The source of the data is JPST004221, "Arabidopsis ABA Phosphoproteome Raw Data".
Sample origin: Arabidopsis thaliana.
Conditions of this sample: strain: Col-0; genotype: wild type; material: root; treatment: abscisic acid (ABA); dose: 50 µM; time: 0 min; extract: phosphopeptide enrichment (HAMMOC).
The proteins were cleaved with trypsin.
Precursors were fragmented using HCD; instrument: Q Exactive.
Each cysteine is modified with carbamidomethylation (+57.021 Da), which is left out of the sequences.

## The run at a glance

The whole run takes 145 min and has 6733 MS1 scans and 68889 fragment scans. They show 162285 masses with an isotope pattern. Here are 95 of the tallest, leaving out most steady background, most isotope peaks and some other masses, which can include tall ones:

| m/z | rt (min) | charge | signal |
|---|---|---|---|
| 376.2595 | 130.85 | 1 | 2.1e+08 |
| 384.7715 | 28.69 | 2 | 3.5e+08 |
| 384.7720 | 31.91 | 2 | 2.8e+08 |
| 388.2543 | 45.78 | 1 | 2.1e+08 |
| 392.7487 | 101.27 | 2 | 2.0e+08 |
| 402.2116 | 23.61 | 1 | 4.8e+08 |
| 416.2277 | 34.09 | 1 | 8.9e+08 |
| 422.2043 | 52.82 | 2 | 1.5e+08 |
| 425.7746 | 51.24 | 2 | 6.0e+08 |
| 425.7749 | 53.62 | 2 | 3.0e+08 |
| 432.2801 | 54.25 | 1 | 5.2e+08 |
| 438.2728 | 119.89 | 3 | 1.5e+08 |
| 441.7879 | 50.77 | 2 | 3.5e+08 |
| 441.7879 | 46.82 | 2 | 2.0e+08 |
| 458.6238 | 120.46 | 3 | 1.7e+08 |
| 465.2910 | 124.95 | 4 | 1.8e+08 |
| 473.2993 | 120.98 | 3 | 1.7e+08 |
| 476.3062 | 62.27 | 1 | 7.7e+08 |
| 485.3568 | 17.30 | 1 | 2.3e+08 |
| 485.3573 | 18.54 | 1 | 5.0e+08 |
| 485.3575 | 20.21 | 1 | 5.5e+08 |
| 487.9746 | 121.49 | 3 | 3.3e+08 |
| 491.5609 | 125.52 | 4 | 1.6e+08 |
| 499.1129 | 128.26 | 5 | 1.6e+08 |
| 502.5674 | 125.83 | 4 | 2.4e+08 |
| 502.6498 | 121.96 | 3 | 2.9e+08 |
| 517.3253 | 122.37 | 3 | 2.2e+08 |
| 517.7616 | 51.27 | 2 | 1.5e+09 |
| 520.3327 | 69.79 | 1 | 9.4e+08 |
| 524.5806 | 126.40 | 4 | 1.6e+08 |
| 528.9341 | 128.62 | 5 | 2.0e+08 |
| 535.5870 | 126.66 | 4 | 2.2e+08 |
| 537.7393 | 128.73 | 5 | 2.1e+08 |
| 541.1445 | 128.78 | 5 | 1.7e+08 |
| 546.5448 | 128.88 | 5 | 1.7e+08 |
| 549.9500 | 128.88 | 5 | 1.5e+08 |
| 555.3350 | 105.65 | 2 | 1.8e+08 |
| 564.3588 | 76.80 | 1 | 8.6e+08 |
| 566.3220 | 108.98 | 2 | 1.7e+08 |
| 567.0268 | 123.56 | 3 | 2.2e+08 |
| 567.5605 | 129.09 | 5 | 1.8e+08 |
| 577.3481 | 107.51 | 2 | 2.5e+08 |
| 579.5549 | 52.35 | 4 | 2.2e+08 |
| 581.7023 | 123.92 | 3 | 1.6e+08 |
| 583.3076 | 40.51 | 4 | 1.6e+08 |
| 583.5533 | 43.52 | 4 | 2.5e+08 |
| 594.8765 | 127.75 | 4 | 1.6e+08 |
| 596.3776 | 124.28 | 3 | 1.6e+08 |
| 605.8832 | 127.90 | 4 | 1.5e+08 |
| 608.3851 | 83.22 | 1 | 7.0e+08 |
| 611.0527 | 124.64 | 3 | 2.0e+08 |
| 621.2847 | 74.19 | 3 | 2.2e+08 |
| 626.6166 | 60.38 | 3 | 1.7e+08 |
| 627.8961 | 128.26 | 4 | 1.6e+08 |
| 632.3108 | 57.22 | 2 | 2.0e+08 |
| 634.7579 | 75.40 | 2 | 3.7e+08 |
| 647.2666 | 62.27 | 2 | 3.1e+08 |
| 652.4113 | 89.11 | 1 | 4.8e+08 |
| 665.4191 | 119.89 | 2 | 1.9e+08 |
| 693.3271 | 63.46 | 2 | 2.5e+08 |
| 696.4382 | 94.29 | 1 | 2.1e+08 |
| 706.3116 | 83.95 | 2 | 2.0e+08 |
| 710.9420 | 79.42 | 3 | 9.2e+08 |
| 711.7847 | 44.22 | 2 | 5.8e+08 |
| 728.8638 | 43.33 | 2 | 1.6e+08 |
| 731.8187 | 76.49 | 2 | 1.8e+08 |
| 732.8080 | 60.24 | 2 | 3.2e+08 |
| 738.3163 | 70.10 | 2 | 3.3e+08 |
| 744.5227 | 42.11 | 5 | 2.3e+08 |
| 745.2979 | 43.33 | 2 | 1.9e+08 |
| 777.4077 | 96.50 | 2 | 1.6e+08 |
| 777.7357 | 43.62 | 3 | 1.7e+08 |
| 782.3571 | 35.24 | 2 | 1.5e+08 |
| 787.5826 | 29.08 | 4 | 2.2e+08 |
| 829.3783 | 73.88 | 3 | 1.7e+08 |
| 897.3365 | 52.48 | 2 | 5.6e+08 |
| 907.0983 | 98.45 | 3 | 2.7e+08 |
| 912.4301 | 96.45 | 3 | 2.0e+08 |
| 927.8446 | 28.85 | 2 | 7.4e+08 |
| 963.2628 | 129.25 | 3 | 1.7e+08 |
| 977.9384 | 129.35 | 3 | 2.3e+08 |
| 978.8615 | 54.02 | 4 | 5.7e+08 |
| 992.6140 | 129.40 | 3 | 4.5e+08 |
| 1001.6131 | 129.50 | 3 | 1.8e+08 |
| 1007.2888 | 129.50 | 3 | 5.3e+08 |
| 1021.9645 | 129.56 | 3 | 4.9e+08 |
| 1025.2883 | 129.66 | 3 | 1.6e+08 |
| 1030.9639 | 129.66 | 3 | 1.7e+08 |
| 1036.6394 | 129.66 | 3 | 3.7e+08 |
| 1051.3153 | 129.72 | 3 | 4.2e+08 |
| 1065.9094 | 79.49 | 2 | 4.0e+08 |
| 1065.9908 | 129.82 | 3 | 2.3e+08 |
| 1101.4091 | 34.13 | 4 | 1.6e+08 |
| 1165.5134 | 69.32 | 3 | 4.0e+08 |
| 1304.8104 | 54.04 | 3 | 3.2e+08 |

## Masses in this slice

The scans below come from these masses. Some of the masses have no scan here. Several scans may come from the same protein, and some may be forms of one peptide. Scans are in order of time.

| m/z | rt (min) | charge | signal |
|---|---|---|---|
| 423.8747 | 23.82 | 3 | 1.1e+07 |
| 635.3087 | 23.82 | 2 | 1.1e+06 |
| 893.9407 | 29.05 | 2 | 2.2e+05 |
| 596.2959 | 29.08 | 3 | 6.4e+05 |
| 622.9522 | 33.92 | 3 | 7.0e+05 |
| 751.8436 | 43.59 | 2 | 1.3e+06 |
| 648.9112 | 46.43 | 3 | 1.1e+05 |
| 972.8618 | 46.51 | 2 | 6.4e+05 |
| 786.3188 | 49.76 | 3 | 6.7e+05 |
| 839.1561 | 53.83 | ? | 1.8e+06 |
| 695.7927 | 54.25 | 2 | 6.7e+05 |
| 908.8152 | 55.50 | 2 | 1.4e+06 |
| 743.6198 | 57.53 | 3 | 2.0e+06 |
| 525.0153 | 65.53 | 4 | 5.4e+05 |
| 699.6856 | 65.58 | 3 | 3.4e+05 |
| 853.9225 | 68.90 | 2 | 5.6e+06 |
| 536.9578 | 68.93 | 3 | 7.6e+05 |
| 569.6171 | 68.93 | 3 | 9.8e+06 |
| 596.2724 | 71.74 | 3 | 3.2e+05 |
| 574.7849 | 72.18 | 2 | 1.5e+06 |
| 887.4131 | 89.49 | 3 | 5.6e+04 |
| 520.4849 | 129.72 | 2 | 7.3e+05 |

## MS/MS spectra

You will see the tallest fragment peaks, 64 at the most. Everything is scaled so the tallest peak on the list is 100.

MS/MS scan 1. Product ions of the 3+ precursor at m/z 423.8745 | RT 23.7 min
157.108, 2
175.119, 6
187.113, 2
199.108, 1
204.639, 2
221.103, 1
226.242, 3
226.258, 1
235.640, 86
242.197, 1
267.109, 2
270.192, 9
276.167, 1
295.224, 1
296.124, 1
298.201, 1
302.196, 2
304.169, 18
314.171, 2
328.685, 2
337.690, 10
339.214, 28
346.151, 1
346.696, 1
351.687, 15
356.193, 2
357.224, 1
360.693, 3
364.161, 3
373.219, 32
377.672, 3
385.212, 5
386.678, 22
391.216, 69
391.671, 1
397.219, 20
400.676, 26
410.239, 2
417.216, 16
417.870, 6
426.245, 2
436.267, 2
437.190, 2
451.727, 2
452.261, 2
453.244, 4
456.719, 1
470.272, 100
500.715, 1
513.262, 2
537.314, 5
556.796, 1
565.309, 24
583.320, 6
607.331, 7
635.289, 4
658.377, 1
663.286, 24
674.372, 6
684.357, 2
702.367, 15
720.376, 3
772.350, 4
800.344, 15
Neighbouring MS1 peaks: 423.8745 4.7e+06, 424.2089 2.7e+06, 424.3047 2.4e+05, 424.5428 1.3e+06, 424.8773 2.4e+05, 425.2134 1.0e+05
Ion assignments: y1-H2O at 157.108; y1 at 175.119; y3^2 at 187.113; internal PT at 199.108; y4^2 at 235.640; a2 at 242.197; internal EH at 267.109; b2 at 270.192; y2 at 276.167; y5^2 at 304.169; b3-H3PO4 at 339.214; internal PEH-H2O at 346.151; b6-H3PO4^2 at 351.687; y3-NH3 at 356.193; internal PEH at 364.161; y3 at 373.219; parent-H3PO4^3 at 391.216; b6-H2O^2 at 391.671; b6^2 at 400.676; y7^2 at 417.216; parent-H2O^3 at 417.870; b4-H3PO4 at 436.267; b3 at 437.190; y8-H3PO4^2 at 451.727; y4-H2O at 452.261; y4-NH3 at 453.244; y4 at 470.272; y8^2 at 500.715; b5-H3PO4 at 565.309; y5 at 607.331; a5 at 635.289; b5 at 663.286; b6-H3PO4 at 702.367; a6 at 772.350; b6 at 800.344
Match: RLS(ph)PEHPPTR [99%]

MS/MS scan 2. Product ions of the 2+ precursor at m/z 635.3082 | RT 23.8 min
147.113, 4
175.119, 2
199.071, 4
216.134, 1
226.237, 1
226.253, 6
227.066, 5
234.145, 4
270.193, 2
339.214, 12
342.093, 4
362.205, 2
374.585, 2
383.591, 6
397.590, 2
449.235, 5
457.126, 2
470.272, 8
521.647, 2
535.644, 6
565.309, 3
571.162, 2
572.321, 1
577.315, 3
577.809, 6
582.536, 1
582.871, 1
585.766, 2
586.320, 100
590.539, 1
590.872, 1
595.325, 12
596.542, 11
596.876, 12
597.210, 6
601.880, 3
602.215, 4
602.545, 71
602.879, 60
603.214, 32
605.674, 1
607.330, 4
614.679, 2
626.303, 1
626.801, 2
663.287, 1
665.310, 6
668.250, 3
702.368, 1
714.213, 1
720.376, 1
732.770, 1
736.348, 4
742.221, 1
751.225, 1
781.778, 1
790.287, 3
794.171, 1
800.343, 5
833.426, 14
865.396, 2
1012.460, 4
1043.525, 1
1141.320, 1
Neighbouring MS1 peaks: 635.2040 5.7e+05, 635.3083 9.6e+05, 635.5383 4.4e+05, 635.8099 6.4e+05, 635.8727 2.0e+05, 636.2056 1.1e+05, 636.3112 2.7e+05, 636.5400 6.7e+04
The same neutral mass as scan 1, in a different charge state and at about the same time. Recurring here: that scan's b2, b5, b6, y1, y4 and y5.
Ion assignments: y1 at 175.119; b2 at 270.193; b3-H3PO4 at 339.214; y4 at 470.272; b5-H3PO4 at 565.309; parent-H3PO4^2 at 586.320; y5 at 607.330; parent-H2O^2 at 626.303; parent-NH3^2 at 626.801; b5 at 663.287; b6-H3PO4 at 702.368; b6 at 800.343; y7 at 833.426
Match: RLS(ph)PEHPPTR [99%]

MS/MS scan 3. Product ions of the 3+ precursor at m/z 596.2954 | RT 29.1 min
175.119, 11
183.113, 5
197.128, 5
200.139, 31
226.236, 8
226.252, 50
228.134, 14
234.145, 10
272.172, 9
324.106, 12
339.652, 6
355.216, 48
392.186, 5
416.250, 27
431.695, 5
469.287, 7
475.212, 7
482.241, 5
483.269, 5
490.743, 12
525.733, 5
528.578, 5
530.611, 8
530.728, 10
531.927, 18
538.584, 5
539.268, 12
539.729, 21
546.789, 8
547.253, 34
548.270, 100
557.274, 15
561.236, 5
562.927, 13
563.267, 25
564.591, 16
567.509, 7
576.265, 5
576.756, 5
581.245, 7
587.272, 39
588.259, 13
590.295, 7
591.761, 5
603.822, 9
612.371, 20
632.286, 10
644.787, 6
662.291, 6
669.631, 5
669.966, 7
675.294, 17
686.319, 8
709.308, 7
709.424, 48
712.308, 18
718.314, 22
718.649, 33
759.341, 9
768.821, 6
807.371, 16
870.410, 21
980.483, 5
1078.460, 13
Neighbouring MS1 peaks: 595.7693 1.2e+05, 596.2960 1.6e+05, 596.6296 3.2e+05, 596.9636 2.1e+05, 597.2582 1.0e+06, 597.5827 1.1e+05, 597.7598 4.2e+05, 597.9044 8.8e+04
Ion assignments: b5^2 at 339.652; y7^2 at 355.216; y4 at 416.250; b7^2 at 431.695; b8^2 at 475.212; b4-H3PO4 at 483.269; b9-H3PO4^2 at 490.743; b9-H2O^2 at 530.728; b10-H3PO4^2 at 539.268; b9^2 at 539.729; b4 at 581.245; b10^2 at 588.259; parent-H2O^3 at 590.295; y12^2 at 603.822; y6 at 612.371; b12^2 at 686.319; y7 at 709.424; b9-H3PO4 at 980.483; b9 at 1078.460
Match: KRS(ph)EPPSSEPPVPATK [90%]

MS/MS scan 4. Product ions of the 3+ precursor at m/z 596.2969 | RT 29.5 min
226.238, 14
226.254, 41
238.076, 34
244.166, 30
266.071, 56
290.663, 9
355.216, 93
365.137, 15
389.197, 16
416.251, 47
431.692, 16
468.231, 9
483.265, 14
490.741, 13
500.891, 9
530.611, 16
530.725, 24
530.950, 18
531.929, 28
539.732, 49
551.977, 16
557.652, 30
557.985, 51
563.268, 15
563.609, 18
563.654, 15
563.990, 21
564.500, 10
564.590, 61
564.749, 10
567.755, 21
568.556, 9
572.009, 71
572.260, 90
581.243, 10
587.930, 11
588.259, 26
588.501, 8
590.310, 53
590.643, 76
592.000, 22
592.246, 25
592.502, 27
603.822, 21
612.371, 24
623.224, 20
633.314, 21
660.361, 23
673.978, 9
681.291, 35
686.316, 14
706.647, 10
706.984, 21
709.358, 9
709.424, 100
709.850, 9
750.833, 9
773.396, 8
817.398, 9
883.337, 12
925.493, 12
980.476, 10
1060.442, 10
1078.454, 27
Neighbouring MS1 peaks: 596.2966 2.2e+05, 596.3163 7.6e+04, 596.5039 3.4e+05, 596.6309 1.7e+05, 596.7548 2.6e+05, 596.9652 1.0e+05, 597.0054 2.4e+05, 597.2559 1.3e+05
Same precursor as scan 3 and at about the same time. Shared peaks include scan 3's b9^2, b10^2, b12^2, y4, y6, y7, y7^2 and y12^2.
Ion assignments: b5-H3PO4^2 at 290.663; y7^2 at 355.216; y4 at 416.251; b7^2 at 431.692; b4-H3PO4 at 483.265; b9-H3PO4^2 at 490.741; b9-H2O^2 at 530.725; b9^2 at 539.732; b4 at 581.243; b10^2 at 588.259; y12^2 at 603.822; y6 at 612.371; b12^2 at 686.316; y7 at 709.424; y9 at 925.493; b9-H3PO4 at 980.476; b9-H2O at 1060.442; b9 at 1078.454
Match: KRS(ph)EPPSSEPPVPATK [90%]

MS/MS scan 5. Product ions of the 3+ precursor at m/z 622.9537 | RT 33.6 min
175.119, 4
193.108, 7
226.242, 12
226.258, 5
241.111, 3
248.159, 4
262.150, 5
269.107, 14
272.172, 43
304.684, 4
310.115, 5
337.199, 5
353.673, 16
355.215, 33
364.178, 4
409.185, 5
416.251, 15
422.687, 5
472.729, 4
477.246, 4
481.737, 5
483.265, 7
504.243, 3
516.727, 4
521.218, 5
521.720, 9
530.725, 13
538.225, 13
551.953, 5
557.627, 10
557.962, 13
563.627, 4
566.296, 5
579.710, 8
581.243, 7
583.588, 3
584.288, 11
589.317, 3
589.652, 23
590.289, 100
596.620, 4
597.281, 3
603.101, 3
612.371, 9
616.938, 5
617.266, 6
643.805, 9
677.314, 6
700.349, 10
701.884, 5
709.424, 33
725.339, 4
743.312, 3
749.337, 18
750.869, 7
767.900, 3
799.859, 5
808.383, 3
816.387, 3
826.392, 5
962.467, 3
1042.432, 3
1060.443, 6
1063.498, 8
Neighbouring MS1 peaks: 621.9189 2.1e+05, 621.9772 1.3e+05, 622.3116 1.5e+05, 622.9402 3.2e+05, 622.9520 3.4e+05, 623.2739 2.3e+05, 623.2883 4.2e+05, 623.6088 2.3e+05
Relative to scan 4, this peptide measures about 79.97 Da heavier. The peaks in common include scan 4's b4, y4, y6, y7 and y7^2. Shifted by that mass, divided by the ion's charge: scan 4's b9^2 to 579.710, y12^2 to 643.805.
Ion assignments: y2 at 248.159; y7^2 at 355.215; y4 at 416.251; b7-H3PO4^2 at 422.687; b4-H3PO4 at 483.265; b9-H3PO4^2 at 530.725; b9^2 at 579.710; b4 at 581.243; parent-H3PO4^3 at 590.289; y6 at 612.371; y12^2 at 643.805; b12-H3PO4^2 at 677.314; y7 at 709.424; b9-H3PO4 at 1060.443
Match: KRS(ph)EPPS(ph)SEPPVPATK [75%] / KRS(ph)EPPSS(ph)EPPVPATK [15%]
Same sequence; the site is what is uncertain.

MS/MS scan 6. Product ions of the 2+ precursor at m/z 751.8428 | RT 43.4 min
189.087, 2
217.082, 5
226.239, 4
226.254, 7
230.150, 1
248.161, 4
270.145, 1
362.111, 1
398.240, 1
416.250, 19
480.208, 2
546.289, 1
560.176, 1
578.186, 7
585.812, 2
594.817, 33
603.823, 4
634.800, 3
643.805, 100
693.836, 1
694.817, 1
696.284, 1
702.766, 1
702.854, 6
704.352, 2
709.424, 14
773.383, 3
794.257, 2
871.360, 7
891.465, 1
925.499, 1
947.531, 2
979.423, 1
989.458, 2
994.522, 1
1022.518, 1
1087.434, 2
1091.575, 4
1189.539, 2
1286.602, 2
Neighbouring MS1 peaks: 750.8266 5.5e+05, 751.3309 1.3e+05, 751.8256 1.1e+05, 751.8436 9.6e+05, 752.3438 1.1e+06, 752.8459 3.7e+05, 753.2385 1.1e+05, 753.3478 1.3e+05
Against scan 3, this peptide measures about 284.19 Da lighter. The peaks in common include scan 3's y4 and y7. Moved by the same mass: that scan's b9 to 794.257 (b7 here).
Ion assignments: a2 at 189.087; b2 at 217.082; y2-H2O at 230.150; y2 at 248.161; internal PAT at 270.145; internal PPS(ph) at 362.111; y4-H2O at 398.240; y4 at 416.250; b5-H3PO4 at 480.208; y11-H3PO4^2 at 546.289; b5-H2O at 560.176; b5 at 578.186; y12-H3PO4^2 at 594.817; y12-H2O^2 at 634.800; y12^2 at 643.805; b7-H3PO4 at 696.284; parent-H3PO4^2 at 702.854; y7 at 709.424; b7 at 794.257; y9 at 925.499; b10-H3PO4 at 989.458; y10-H3PO4 at 994.522; b10 at 1087.434; y11-H3PO4 at 1091.575; y11 at 1189.539; y12 at 1286.602
Match: SEPPS(ph)SEPPVPATK [99%]

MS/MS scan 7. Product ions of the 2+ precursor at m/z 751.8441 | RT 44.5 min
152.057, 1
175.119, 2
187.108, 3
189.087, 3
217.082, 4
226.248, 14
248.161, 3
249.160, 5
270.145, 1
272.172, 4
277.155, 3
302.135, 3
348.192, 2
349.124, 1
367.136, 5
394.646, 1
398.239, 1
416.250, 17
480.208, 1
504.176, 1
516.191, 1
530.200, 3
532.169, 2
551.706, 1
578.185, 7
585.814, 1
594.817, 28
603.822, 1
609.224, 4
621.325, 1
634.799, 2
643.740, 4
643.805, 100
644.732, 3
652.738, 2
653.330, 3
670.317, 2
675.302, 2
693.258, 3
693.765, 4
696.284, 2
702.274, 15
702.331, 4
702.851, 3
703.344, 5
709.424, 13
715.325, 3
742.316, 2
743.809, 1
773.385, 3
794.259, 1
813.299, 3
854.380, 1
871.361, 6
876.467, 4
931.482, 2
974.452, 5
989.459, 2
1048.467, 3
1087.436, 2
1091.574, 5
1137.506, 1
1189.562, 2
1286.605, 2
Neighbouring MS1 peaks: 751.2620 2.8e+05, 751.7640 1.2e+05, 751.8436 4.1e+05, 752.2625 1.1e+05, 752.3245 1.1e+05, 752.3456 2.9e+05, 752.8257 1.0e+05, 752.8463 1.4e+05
Same precursor as scan 6. Shared peaks include scan 6's b5, b7, b10, y2, y4, y7, y12 and y12^2.
Ion assignments: a2 at 189.087; b2 at 217.082; y2 at 248.161; internal PAT at 270.145; y4-H2O at 398.239; y4 at 416.250; b5-H3PO4 at 480.208; b5 at 578.185; y12-H3PO4^2 at 594.817; y12-H2O^2 at 634.799; y12^2 at 643.805; b7-H3PO4 at 696.284; parent-H3PO4^2 at 702.851; y7 at 709.424; b7 at 794.259; b10-H3PO4 at 989.459; b10 at 1087.436; y11-H3PO4 at 1091.574; y12 at 1286.605
Match: SEPPS(ph)SEPPVPATK [65%] / SEPPSS(ph)EPPVPATK [25%]
Same sequence; the site is what is uncertain.

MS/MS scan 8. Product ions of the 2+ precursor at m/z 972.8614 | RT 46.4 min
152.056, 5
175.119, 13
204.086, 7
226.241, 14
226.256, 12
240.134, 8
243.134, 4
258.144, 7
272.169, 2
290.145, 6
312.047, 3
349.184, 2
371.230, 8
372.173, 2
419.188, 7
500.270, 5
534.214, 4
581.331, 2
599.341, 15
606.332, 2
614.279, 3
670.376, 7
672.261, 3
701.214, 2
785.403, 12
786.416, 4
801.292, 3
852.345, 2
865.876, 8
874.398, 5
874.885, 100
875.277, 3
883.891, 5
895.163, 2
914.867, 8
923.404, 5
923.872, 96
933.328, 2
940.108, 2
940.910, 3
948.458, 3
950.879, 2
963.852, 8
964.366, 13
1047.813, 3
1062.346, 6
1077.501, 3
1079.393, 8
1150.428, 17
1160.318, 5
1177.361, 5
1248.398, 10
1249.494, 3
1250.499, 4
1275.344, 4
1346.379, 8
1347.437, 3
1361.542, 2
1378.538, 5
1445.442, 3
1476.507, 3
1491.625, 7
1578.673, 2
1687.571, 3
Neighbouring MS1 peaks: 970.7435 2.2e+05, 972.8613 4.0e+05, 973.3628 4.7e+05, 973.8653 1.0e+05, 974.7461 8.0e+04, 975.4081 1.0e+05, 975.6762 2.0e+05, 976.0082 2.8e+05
Ion assignments: y1 at 175.119; b2-H2O at 240.134; internal EI at 243.134; b2 at 258.144; y2 at 290.145; b3 at 371.230; internal EIE at 372.173; y3 at 419.188; b4 at 500.270; y4 at 534.214; b5-H2O at 581.331; b5 at 599.341; b6 at 670.376; y5 at 701.214; b7 at 785.403; parent-H3PO4^2 at 923.872; b8 at 948.458; parent-H2O^2 at 963.852; y8-H3PO4 at 1062.346; b9 at 1077.501; y8 at 1160.318; y9-H3PO4 at 1177.361; y10-H3PO4 at 1248.398; y9 at 1275.344; y10 at 1346.379; y11 at 1445.442; y12-H3PO4 at 1476.507; y13 at 1687.571
Match: KEIEVADYES(ph)S(ph)DEDR [98%]

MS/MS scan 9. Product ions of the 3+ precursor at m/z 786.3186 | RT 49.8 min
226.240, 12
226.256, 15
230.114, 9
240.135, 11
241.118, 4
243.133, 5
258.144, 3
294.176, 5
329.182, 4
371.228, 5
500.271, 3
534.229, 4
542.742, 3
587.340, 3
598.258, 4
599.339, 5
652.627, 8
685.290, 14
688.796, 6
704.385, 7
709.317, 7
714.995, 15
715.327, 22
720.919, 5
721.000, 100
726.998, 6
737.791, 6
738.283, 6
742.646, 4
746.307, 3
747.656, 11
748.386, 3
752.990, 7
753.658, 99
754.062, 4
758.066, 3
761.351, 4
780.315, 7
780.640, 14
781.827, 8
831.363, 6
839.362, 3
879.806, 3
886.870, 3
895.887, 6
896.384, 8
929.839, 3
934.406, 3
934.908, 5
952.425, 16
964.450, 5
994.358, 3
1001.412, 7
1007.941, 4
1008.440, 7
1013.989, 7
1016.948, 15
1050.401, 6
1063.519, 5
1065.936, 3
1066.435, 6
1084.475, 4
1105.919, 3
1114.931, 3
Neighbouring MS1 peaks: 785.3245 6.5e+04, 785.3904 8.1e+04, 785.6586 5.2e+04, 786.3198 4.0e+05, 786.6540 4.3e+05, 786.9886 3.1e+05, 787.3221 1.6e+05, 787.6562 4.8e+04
Ion assignments: b2-H2O at 240.135; b2-NH3 at 241.118; b2 at 258.144; b3 at 371.228; b4 at 500.271; y4 at 587.340; b5 at 599.339; y11-H3PO4^2 at 737.791; parent-H3PO4^3 at 753.658; parent-H2O^3 at 780.315; parent-NH3^3 at 780.640; y13^2 at 879.806; y16-H3PO4^2 at 1001.412; y16^2 at 1050.401; y17-H3PO4^2 at 1065.936; y17-H3PO4^2 M+1 at 1066.435; b17^2 at 1105.919; y17^2 at 1114.931
Match: KEIEVADY(ph)ESS(ph)DEDRHFK [40%] / KEIEVADYES(ph)S(ph)DEDRHFK [30%] / KEIEVADY(ph)ES(ph)SDEDRHFK [25%]
Same sequence; the site is what is uncertain.

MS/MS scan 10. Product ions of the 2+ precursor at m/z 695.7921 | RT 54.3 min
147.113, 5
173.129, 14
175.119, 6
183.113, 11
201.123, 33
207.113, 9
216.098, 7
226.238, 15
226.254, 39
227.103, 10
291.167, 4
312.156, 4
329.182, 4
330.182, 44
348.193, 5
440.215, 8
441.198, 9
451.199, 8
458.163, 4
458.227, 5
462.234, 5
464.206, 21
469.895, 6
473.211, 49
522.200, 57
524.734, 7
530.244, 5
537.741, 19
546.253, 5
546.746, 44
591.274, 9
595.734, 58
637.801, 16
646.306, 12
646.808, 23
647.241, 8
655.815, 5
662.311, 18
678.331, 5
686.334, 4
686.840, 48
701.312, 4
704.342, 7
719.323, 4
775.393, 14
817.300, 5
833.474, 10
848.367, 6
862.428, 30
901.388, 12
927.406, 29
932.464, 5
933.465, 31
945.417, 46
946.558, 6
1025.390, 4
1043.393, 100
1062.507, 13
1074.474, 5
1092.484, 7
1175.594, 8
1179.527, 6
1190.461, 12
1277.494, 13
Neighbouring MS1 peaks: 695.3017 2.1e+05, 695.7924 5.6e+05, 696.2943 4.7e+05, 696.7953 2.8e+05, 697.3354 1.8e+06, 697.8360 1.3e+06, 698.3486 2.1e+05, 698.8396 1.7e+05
Ion assignments: y1 at 147.113; a2 at 173.129; b2-H2O at 183.113; b2 at 201.123; internal PE at 227.103; y3 at 291.167; b3-H2O at 330.182; b3 at 348.193; y4 at 458.163; y9-H3PO4^2 at 473.211; y9^2 at 522.200; y10-H3PO4^2 at 546.746; y10^2 at 595.734; parent-H3PO4^2 at 646.808; y7-H3PO4 at 719.323; y7 at 817.300; y8-H3PO4 at 848.367; y9-H3PO4 at 945.417; y9-H2O at 1025.390; y9 at 1043.393; y10-H3PO4 at 1092.484; y11-H3PO4 at 1179.527; y10 at 1190.461; y11 at 1277.494
Match: ISFPEEETS(ph)SGK [85%] / ISFPEEET(ph)SSGK [10%] / ISFPEEETSS(ph)GK [5%]
Same sequence; the site is what is uncertain.

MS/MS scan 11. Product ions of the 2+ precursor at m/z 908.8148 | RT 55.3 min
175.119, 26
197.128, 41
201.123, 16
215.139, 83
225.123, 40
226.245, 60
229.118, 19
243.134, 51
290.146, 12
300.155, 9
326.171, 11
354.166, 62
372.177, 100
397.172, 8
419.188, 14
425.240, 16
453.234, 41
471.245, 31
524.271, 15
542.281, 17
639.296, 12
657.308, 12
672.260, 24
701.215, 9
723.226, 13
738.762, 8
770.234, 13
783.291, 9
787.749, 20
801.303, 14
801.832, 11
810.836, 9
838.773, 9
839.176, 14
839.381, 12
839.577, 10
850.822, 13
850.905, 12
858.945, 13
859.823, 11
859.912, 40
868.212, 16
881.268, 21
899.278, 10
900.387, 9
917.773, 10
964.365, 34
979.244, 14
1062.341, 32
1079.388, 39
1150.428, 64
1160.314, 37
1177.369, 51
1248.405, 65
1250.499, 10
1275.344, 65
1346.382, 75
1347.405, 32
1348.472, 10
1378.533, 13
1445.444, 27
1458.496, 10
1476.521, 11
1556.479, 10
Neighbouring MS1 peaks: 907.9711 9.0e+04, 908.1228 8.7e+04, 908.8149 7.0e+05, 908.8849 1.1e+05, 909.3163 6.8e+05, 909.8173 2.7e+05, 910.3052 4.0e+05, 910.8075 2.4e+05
Relative to scan 8, the neutral mass is about 128.09 Da lighter. Shared peaks include that scan's y1, y2, y3, y5, y8, y9, y10 and y11. Shifted by that mass: that scan's b3 to 243.134 (b2 here), b4 to 372.177 (b3 here), b5 to 471.245 (b4 here), b6 to 542.281 (b5 here), b7 to 657.308 (b6 here).
Ion assignments: y1 at 175.119; internal EV-CO at 201.123; a2 at 215.139; b2-H2O at 225.123; internal EV at 229.118; b2 at 243.134; y2 at 290.146; internal EVA at 300.155; b3-H2O at 354.166; b3 at 372.177; y3 at 419.188; b4-H2O at 453.234; b4 at 471.245; b5-H2O at 524.271; b5 at 542.281; b6-H2O at 639.296; b6 at 657.308; y5 at 701.215; y11^2 at 723.226; y12-H3PO4^2 at 738.762; y6-H3PO4 at 770.234; y12^2 at 787.749; parent-H3PO4^2 at 859.823; y6 at 868.212; y7-H3PO4 at 899.278; y7-H2O at 979.244; y8-H3PO4 at 1062.341; y8 at 1160.314; y9-H3PO4 at 1177.369; y10-H3PO4 at 1248.405; y9 at 1275.344; y10 at 1346.382; y11 at 1445.444; y12-H3PO4 at 1476.521; y12-H2O at 1556.479
Match: EIEVADYES(ph)S(ph)DEDR [99%]

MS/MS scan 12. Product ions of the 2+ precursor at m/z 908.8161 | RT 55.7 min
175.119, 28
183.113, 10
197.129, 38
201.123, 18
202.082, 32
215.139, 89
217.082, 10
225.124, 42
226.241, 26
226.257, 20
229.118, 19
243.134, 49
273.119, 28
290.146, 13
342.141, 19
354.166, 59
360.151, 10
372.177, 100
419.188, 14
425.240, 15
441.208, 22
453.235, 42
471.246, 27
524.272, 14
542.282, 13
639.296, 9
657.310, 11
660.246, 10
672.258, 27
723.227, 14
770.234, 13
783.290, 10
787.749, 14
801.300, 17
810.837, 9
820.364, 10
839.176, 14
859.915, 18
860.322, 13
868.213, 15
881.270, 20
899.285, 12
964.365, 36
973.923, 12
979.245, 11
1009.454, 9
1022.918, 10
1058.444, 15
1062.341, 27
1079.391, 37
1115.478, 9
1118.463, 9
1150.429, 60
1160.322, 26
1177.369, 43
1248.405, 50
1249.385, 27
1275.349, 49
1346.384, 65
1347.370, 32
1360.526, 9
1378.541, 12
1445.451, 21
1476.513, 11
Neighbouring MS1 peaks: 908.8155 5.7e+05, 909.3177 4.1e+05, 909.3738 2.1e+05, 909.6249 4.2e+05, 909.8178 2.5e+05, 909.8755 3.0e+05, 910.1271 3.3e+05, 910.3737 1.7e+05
Same precursor as scan 11 and at about the same time. Shared peaks include that scan's y3, y6, y8, y9, y10, y11, y11^2 and y12^2.
Ion assignments: y1 at 175.119; internal EV-CO at 201.123; a2 at 215.139; b2-H2O at 225.124; internal EV at 229.118; b2 at 243.134; y2-NH3 at 273.119; y2 at 290.146; b3-H2O at 354.166; b3 at 372.177; y3 at 419.188; b4-H2O at 453.235; b4 at 471.246; b5-H2O at 524.272; b5 at 542.282; b6-H2O at 639.296; b6 at 657.310; y11^2 at 723.227; y6-H3PO4 at 770.234; y12^2 at 787.749; y6 at 868.213; y7-H3PO4 at 899.285; y7-H2O at 979.245; y8-H3PO4 at 1062.341; y8 at 1160.322; y9-H3PO4 at 1177.369; y10-H3PO4 at 1248.405; y9 at 1275.349; y10 at 1346.384; y11 at 1445.451; y12-H3PO4 at 1476.513
Match: EIEVADYES(ph)S(ph)DEDR [99%]

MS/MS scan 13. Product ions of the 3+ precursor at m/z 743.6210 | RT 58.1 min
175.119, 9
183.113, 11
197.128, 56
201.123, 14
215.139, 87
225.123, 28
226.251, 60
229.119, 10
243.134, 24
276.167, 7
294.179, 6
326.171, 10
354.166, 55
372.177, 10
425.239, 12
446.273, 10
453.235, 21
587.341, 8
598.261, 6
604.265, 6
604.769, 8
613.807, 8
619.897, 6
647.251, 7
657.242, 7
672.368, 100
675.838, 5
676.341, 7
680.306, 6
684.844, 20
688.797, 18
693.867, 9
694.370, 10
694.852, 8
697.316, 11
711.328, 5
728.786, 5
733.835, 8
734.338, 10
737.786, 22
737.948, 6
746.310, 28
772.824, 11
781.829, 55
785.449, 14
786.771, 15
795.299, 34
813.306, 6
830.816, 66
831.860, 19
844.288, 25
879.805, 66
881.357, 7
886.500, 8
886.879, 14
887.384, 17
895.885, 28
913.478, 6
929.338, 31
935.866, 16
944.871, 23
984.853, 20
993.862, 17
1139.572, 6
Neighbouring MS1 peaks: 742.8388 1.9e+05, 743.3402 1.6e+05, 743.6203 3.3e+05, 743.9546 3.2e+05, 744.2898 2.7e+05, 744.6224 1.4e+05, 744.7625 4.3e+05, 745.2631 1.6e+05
Ion assignments: internal EV-CO at 201.123; a2 at 215.139; b2-H2O at 225.123; internal EV at 229.119; b2 at 243.134; y2 at 294.179; b3-H2O at 354.166; b3 at 372.177; b4-H2O at 453.235; y4 at 587.341; y14^3 at 619.897; y11-H3PO4^2 at 737.786; parent-NH3^3 at 737.948; y11^2 at 786.771; y12-H3PO4^2 at 795.299; y13-H3PO4^2 at 830.816; y12^2 at 844.288; y13^2 at 879.805; y14^2 at 929.338; y15-H3PO4^2 at 944.871; y15-H2O^2 at 984.853; y15^2 at 993.862
Match: EIEVADY(ph)ESS(ph)DEDRHFK [35%] / EIEVADY(ph)ES(ph)SDEDRHFK [30%] / EIEVADYES(ph)S(ph)DEDRHFK [25%]
Same sequence; the site is what is uncertain.

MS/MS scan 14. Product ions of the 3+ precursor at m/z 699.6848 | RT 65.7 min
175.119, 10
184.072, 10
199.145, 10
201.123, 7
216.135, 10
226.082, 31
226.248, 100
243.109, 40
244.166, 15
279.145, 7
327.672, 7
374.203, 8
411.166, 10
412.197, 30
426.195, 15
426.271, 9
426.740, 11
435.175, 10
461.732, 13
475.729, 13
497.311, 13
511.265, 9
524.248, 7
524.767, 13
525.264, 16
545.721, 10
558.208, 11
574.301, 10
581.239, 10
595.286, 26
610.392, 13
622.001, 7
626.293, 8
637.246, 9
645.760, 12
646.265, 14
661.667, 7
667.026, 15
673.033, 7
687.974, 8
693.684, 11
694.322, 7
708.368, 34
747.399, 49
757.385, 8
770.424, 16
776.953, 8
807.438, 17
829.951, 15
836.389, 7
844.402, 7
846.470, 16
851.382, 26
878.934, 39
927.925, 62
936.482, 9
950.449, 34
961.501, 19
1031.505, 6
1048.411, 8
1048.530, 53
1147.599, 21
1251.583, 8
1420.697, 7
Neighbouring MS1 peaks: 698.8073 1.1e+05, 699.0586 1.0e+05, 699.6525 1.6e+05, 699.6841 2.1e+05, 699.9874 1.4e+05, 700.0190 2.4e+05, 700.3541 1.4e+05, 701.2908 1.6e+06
Ion assignments: y1 at 175.119; b5-H3PO4^2 at 279.145; b6-H3PO4^2 at 327.672; y6^2 at 374.203; b7^2 at 426.195; b8-H3PO4^2 at 426.740; b8^2 at 475.729; y9^2 at 524.767; b9^2 at 525.264; b4 at 558.208; y10^2 at 574.301; b11^2 at 626.293; b5-H2O at 637.246; parent-H3PO4^3 at 667.026; parent-H2O^3 at 693.684; y6 at 747.399; y14^2 at 770.424; y7 at 846.470; b7 at 851.382; b8 at 950.449; y8 at 961.501; b9-H2O at 1031.505; y9 at 1048.530; y10 at 1147.599; b11 at 1251.583
Match: YARS(ph)PPVVVSDVSEDKLR [98%]

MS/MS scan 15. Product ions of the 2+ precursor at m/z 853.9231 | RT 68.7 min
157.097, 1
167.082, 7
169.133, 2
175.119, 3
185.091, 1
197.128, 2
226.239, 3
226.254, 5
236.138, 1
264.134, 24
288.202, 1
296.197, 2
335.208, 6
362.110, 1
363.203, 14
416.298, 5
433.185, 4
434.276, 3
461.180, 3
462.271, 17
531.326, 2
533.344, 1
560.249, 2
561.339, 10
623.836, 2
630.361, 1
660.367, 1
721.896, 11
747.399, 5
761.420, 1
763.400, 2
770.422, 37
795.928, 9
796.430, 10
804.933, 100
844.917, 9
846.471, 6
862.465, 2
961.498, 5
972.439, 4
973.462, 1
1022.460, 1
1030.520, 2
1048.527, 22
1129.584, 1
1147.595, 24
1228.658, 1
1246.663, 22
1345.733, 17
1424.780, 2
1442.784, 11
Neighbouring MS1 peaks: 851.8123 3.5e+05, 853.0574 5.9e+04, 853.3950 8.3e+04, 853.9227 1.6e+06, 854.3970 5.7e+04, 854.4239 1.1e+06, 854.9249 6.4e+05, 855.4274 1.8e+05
Relative to scan 14, the neutral mass is about 390.20 Da lighter. The peaks in common include that scan's y1, y6, y7, y8, y9, y10 and y14^2. Shifted by that mass: that scan's b7 to 461.180 (b4 here), b8 to 560.249 (b5 here).
Ion assignments: b2-H3PO4 at 167.082; internal PV-CO at 169.133; y1 at 175.119; internal PV at 197.128; b3-H3PO4 at 264.134; y2 at 288.202; internal PVV at 296.197; b3 at 362.110; b4-H3PO4 at 363.203; y3 at 416.298; a4 at 433.185; b4 at 461.180; b5-H3PO4 at 462.271; y4 at 531.326; b5 at 560.249; b6-H3PO4 at 561.339; y11^2 at 623.836; y5 at 660.367; y13^2 at 721.896; y6 at 747.399; y14-H2O^2 at 761.420; b8-H3PO4 at 763.400; y14^2 at 770.422; parent-H3PO4^2 at 804.933; parent-H2O^2 at 844.917; y7 at 846.471; b9-H3PO4 at 862.465; y8 at 961.498; y9-H2O at 1030.520; y9 at 1048.527; y10-H2O at 1129.584; y10 at 1147.595; y11-H2O at 1228.658; y11 at 1246.663; y12 at 1345.733; y13-H2O at 1424.780; y13 at 1442.784
Match: S(ph)PPVVVSDVSEDKLR [99%]

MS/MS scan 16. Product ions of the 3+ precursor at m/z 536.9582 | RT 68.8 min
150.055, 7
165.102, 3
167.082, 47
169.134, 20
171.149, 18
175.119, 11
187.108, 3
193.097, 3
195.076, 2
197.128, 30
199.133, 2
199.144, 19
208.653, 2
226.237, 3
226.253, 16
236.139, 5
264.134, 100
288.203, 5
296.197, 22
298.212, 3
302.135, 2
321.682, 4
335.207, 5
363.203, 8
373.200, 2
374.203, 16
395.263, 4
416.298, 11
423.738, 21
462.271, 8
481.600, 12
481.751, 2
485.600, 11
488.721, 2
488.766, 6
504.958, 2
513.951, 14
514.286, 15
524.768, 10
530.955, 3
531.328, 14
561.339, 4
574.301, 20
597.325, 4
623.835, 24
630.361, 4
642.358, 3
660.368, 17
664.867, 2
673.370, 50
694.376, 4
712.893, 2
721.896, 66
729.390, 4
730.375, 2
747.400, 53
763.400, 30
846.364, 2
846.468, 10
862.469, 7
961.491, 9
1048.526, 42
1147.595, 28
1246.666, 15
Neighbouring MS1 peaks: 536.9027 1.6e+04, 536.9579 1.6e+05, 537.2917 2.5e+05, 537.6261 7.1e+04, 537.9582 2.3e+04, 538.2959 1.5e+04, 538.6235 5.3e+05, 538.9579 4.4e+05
Relative to scan 15, this peptide measures about 97.98 Da lighter. Shared peaks include scan 15's y6, y7, y8, y9, y10, y11, y11^2 and y13^2. Moved by the same mass: that scan's b3 to 264.134, b4 to 363.203, b5 to 462.271.
Ion assignments: b2 at 167.082; internal PV-CO at 169.134; internal VV-CO at 171.149; y1 at 175.119; internal VS at 187.108; internal PV at 197.128; internal VV at 199.144; y3^2 at 208.653; a3 at 236.139; b3 at 264.134; y2 at 288.203; internal PVV at 296.197; internal VVV at 298.212; internal VSD at 302.135; y5-H2O^2 at 321.682; a4 at 335.207; b4 at 363.203; y6^2 at 374.203; internal PVVV at 395.263; y3 at 416.298; y7^2 at 423.738; b5 at 462.271; y13^3 at 481.600; y14^3 at 513.951; y14^3 M+1 at 514.286; y9^2 at 524.768; parent-H2O^3 at 530.955; y4 at 531.328; b6 at 561.339; y10^2 at 574.301; internal PVVVSD at 597.325; y11^2 at 623.835; b7-H2O at 630.361; y5-H2O at 642.358; y5 at 660.368; y12^2 at 673.370; y13-H2O^2 at 712.893; y13^2 at 721.896; y6-H2O at 729.390; y6-NH3 at 730.375; y6 at 747.400; b8 at 763.400; y7 at 846.468; b9 at 862.469; y8 at 961.491; y9 at 1048.526; y10 at 1147.595; y11 at 1246.666
Match: S(-h2o)PPVVVSDVSEDKLR [90%]

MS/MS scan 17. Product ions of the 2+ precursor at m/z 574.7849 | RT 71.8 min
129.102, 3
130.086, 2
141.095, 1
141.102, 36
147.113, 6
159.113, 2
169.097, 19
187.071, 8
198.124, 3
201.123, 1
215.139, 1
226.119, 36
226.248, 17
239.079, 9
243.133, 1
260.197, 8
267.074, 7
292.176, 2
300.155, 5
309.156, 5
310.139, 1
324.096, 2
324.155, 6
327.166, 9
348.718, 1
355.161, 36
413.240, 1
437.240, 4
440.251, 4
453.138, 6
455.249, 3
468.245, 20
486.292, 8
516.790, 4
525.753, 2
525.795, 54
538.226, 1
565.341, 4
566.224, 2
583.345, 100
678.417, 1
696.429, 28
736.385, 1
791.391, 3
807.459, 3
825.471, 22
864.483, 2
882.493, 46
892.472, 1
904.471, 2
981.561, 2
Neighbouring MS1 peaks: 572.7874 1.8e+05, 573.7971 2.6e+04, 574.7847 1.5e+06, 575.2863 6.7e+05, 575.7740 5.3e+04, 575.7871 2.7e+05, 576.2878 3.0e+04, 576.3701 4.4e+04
Ion assignments: y1-H2O at 129.102; y1-NH3 at 130.086; y1 at 147.113; b2-H3PO4 at 169.097; internal GE at 187.071; internal EL-CO at 215.139; b3-H3PO4 at 226.119; a2 at 239.079; internal EL at 243.133; y2 at 260.197; b2 at 267.074; y5^2 at 292.176; internal GEL at 300.155; b3 at 324.096; internal PPE at 324.155; y6^2 at 348.718; b4-H3PO4 at 355.161; y7^2 at 413.240; internal ELPP at 437.240; b4 at 453.138; b5-H3PO4 at 468.245; y4 at 486.292; parent-H3PO4^2 at 525.795; a5 at 538.226; b5 at 566.224; y5 at 583.345; y6-H2O at 678.417; y6 at 696.429; b8-H3PO4 at 791.391; y7-H2O at 807.459; y7 at 825.471; y8-H2O at 864.483; y8 at 882.493; b9-H3PO4 at 904.471; y9 at 981.561
Match: S(ph)VGELPPELK [99%]

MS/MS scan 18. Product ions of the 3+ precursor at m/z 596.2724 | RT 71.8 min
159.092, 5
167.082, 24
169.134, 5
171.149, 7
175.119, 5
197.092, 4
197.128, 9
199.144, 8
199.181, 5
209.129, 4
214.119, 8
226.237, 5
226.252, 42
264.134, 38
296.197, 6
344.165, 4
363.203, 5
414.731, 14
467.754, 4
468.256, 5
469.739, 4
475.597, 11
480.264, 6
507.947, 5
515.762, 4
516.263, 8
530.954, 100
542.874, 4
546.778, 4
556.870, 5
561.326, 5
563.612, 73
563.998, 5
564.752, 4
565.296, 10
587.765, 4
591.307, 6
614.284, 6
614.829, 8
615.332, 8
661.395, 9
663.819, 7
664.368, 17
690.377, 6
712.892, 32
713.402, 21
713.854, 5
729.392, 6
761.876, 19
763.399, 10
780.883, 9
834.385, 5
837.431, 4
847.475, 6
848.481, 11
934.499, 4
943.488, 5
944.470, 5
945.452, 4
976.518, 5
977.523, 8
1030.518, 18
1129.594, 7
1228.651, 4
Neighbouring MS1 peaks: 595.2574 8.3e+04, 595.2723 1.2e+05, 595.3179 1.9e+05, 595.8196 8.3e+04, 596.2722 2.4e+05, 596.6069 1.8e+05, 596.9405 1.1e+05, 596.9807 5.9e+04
Compared with scan 15, this peptide measures about 79.96 Da heavier. The peaks in common include that scan's y1. Shifted by that mass, divided by the ion's charge: scan 15's y11^2 to 663.819, y13^2 to 761.876.
Ion assignments: b2-H3PO4 at 167.082; internal PV-CO at 169.134; internal VV-CO at 171.149; y1 at 175.119; internal PV at 197.128; internal VV at 199.144; b3-H3PO4 at 264.134; internal PVV at 296.197; b4-H3PO4 at 363.203; y7-H3PO4^2 at 414.731; y9-H3PO4^2 at 515.762; parent-H3PO4^3 at 563.612; y9^2 at 564.752; y10-H3PO4^2 at 565.296; y10^2 at 614.284; y11-H3PO4^2 at 614.829; y11-H3PO4^2 M+1 at 615.332; y11^2 at 663.819; y12-H3PO4^2 at 664.368; y13-H3PO4^2 at 712.892; y6-H3PO4 at 729.392; y13^2 at 761.876; b8-H3PO4 at 763.399; y8-H3PO4 at 943.488; y9-H3PO4 at 1030.518; y10-H3PO4 at 1129.594; y11-H3PO4 at 1228.651
Match: S(ph)PPVVVSDVS(ph)EDKLR [99%]

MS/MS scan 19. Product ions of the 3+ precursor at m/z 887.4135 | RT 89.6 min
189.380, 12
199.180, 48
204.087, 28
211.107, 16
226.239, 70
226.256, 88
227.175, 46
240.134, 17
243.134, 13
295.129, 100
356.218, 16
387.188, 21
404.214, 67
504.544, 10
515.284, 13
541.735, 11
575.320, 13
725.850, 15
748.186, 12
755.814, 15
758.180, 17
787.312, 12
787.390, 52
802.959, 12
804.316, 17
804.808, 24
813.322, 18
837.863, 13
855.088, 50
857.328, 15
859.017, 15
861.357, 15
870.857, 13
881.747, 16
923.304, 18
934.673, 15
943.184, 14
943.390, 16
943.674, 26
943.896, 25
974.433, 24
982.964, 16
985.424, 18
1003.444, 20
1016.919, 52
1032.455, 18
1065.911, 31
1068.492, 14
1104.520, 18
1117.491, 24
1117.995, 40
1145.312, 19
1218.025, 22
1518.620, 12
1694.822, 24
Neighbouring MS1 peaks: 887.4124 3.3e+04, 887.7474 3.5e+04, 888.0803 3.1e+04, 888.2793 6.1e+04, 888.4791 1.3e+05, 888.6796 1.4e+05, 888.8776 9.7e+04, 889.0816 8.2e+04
Ion assignments: a2 at 199.180; b2 at 227.175; b3 at 356.218; y5 at 575.320; y7 at 787.390; parent-NH3^3 at 881.747; y18^2 at 974.433; y19-H3PO4^2 at 982.964; y21-H3PO4^2 at 1068.492; y21^2 at 1117.491; y21^2 M+1 at 1117.995
Match: ILEAGNDSTENVGS(ph)VGHIPDLESAR [75%] / ILEAGNDS(ph)TENVGSVGHIPDLESAR [10%]
Same sequence; the site is what is uncertain.

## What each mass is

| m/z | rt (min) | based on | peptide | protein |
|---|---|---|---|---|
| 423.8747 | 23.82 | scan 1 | RLS(ph)PEHPPTR | At5g47430 |
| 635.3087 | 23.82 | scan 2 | RLS(ph)PEHPPTR | At5g47430 |
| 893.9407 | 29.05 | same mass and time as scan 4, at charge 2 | KRS(ph)EPPSSEPPVPATK | At5g47430 |
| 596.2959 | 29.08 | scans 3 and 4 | KRS(ph)EPPSSEPPVPATK | At5g47430 |
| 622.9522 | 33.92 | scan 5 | KRS(ph)EPPS(ph)SEPPVPATK (site uncertain) | At5g47430 |
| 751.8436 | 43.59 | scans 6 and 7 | SEPPS(ph)SEPPVPATK | At5g47430 |
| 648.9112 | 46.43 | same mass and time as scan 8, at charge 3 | KEIEVADYES(ph)S(ph)DEDR | At5g47430 |
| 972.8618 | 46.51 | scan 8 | KEIEVADYES(ph)S(ph)DEDR | At5g47430 |
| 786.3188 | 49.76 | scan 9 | KEIEVADY(ph)ESS(ph)DEDRHFK (site uncertain) | At5g47430 |
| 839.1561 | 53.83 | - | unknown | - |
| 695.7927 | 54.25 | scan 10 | ISFPEEETS(ph)SGK (site uncertain) | At5g47430 |
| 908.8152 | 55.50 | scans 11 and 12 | EIEVADYES(ph)S(ph)DEDR | At5g47430 |
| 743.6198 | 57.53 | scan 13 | EIEVADY(ph)ESS(ph)DEDRHFK (site uncertain) | At5g47430 |
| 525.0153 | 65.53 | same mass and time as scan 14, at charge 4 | YARS(ph)PPVVVSDVSEDKLR | At5g47430 |
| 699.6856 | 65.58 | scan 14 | YARS(ph)PPVVVSDVSEDKLR | At5g47430 |
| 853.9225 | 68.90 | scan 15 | S(ph)PPVVVSDVSEDKLR | At5g47430 |
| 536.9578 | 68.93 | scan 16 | S(-h2o)PPVVVSDVSEDKLR | At5g47430 |
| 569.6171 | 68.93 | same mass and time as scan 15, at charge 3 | S(ph)PPVVVSDVSEDKLR | At5g47430 |
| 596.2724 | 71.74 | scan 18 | S(ph)PPVVVSDVS(ph)EDKLR | At5g47430 |
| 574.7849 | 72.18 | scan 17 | S(ph)VGELPPELK | At5g47430 |
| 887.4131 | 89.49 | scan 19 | ILEAGNDSTENVGS(ph)VGHIPDLESAR (site uncertain) | At5g47430 |
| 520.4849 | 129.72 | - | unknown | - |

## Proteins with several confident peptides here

- Scans 1, 2, 3, 4, 5, 6, 7, 8, 9, 10, 11, 12, 13, 14, 15, 16, 17, 18 and 19: 12 peptides of E3 ubiquitin ligase PQT3-like (At5g47430, B9DFV2). These scans cover residues 285-294, 356-380, 685-694, 763-778, 793-804, 840-857 and 863-880 of its 892 residues.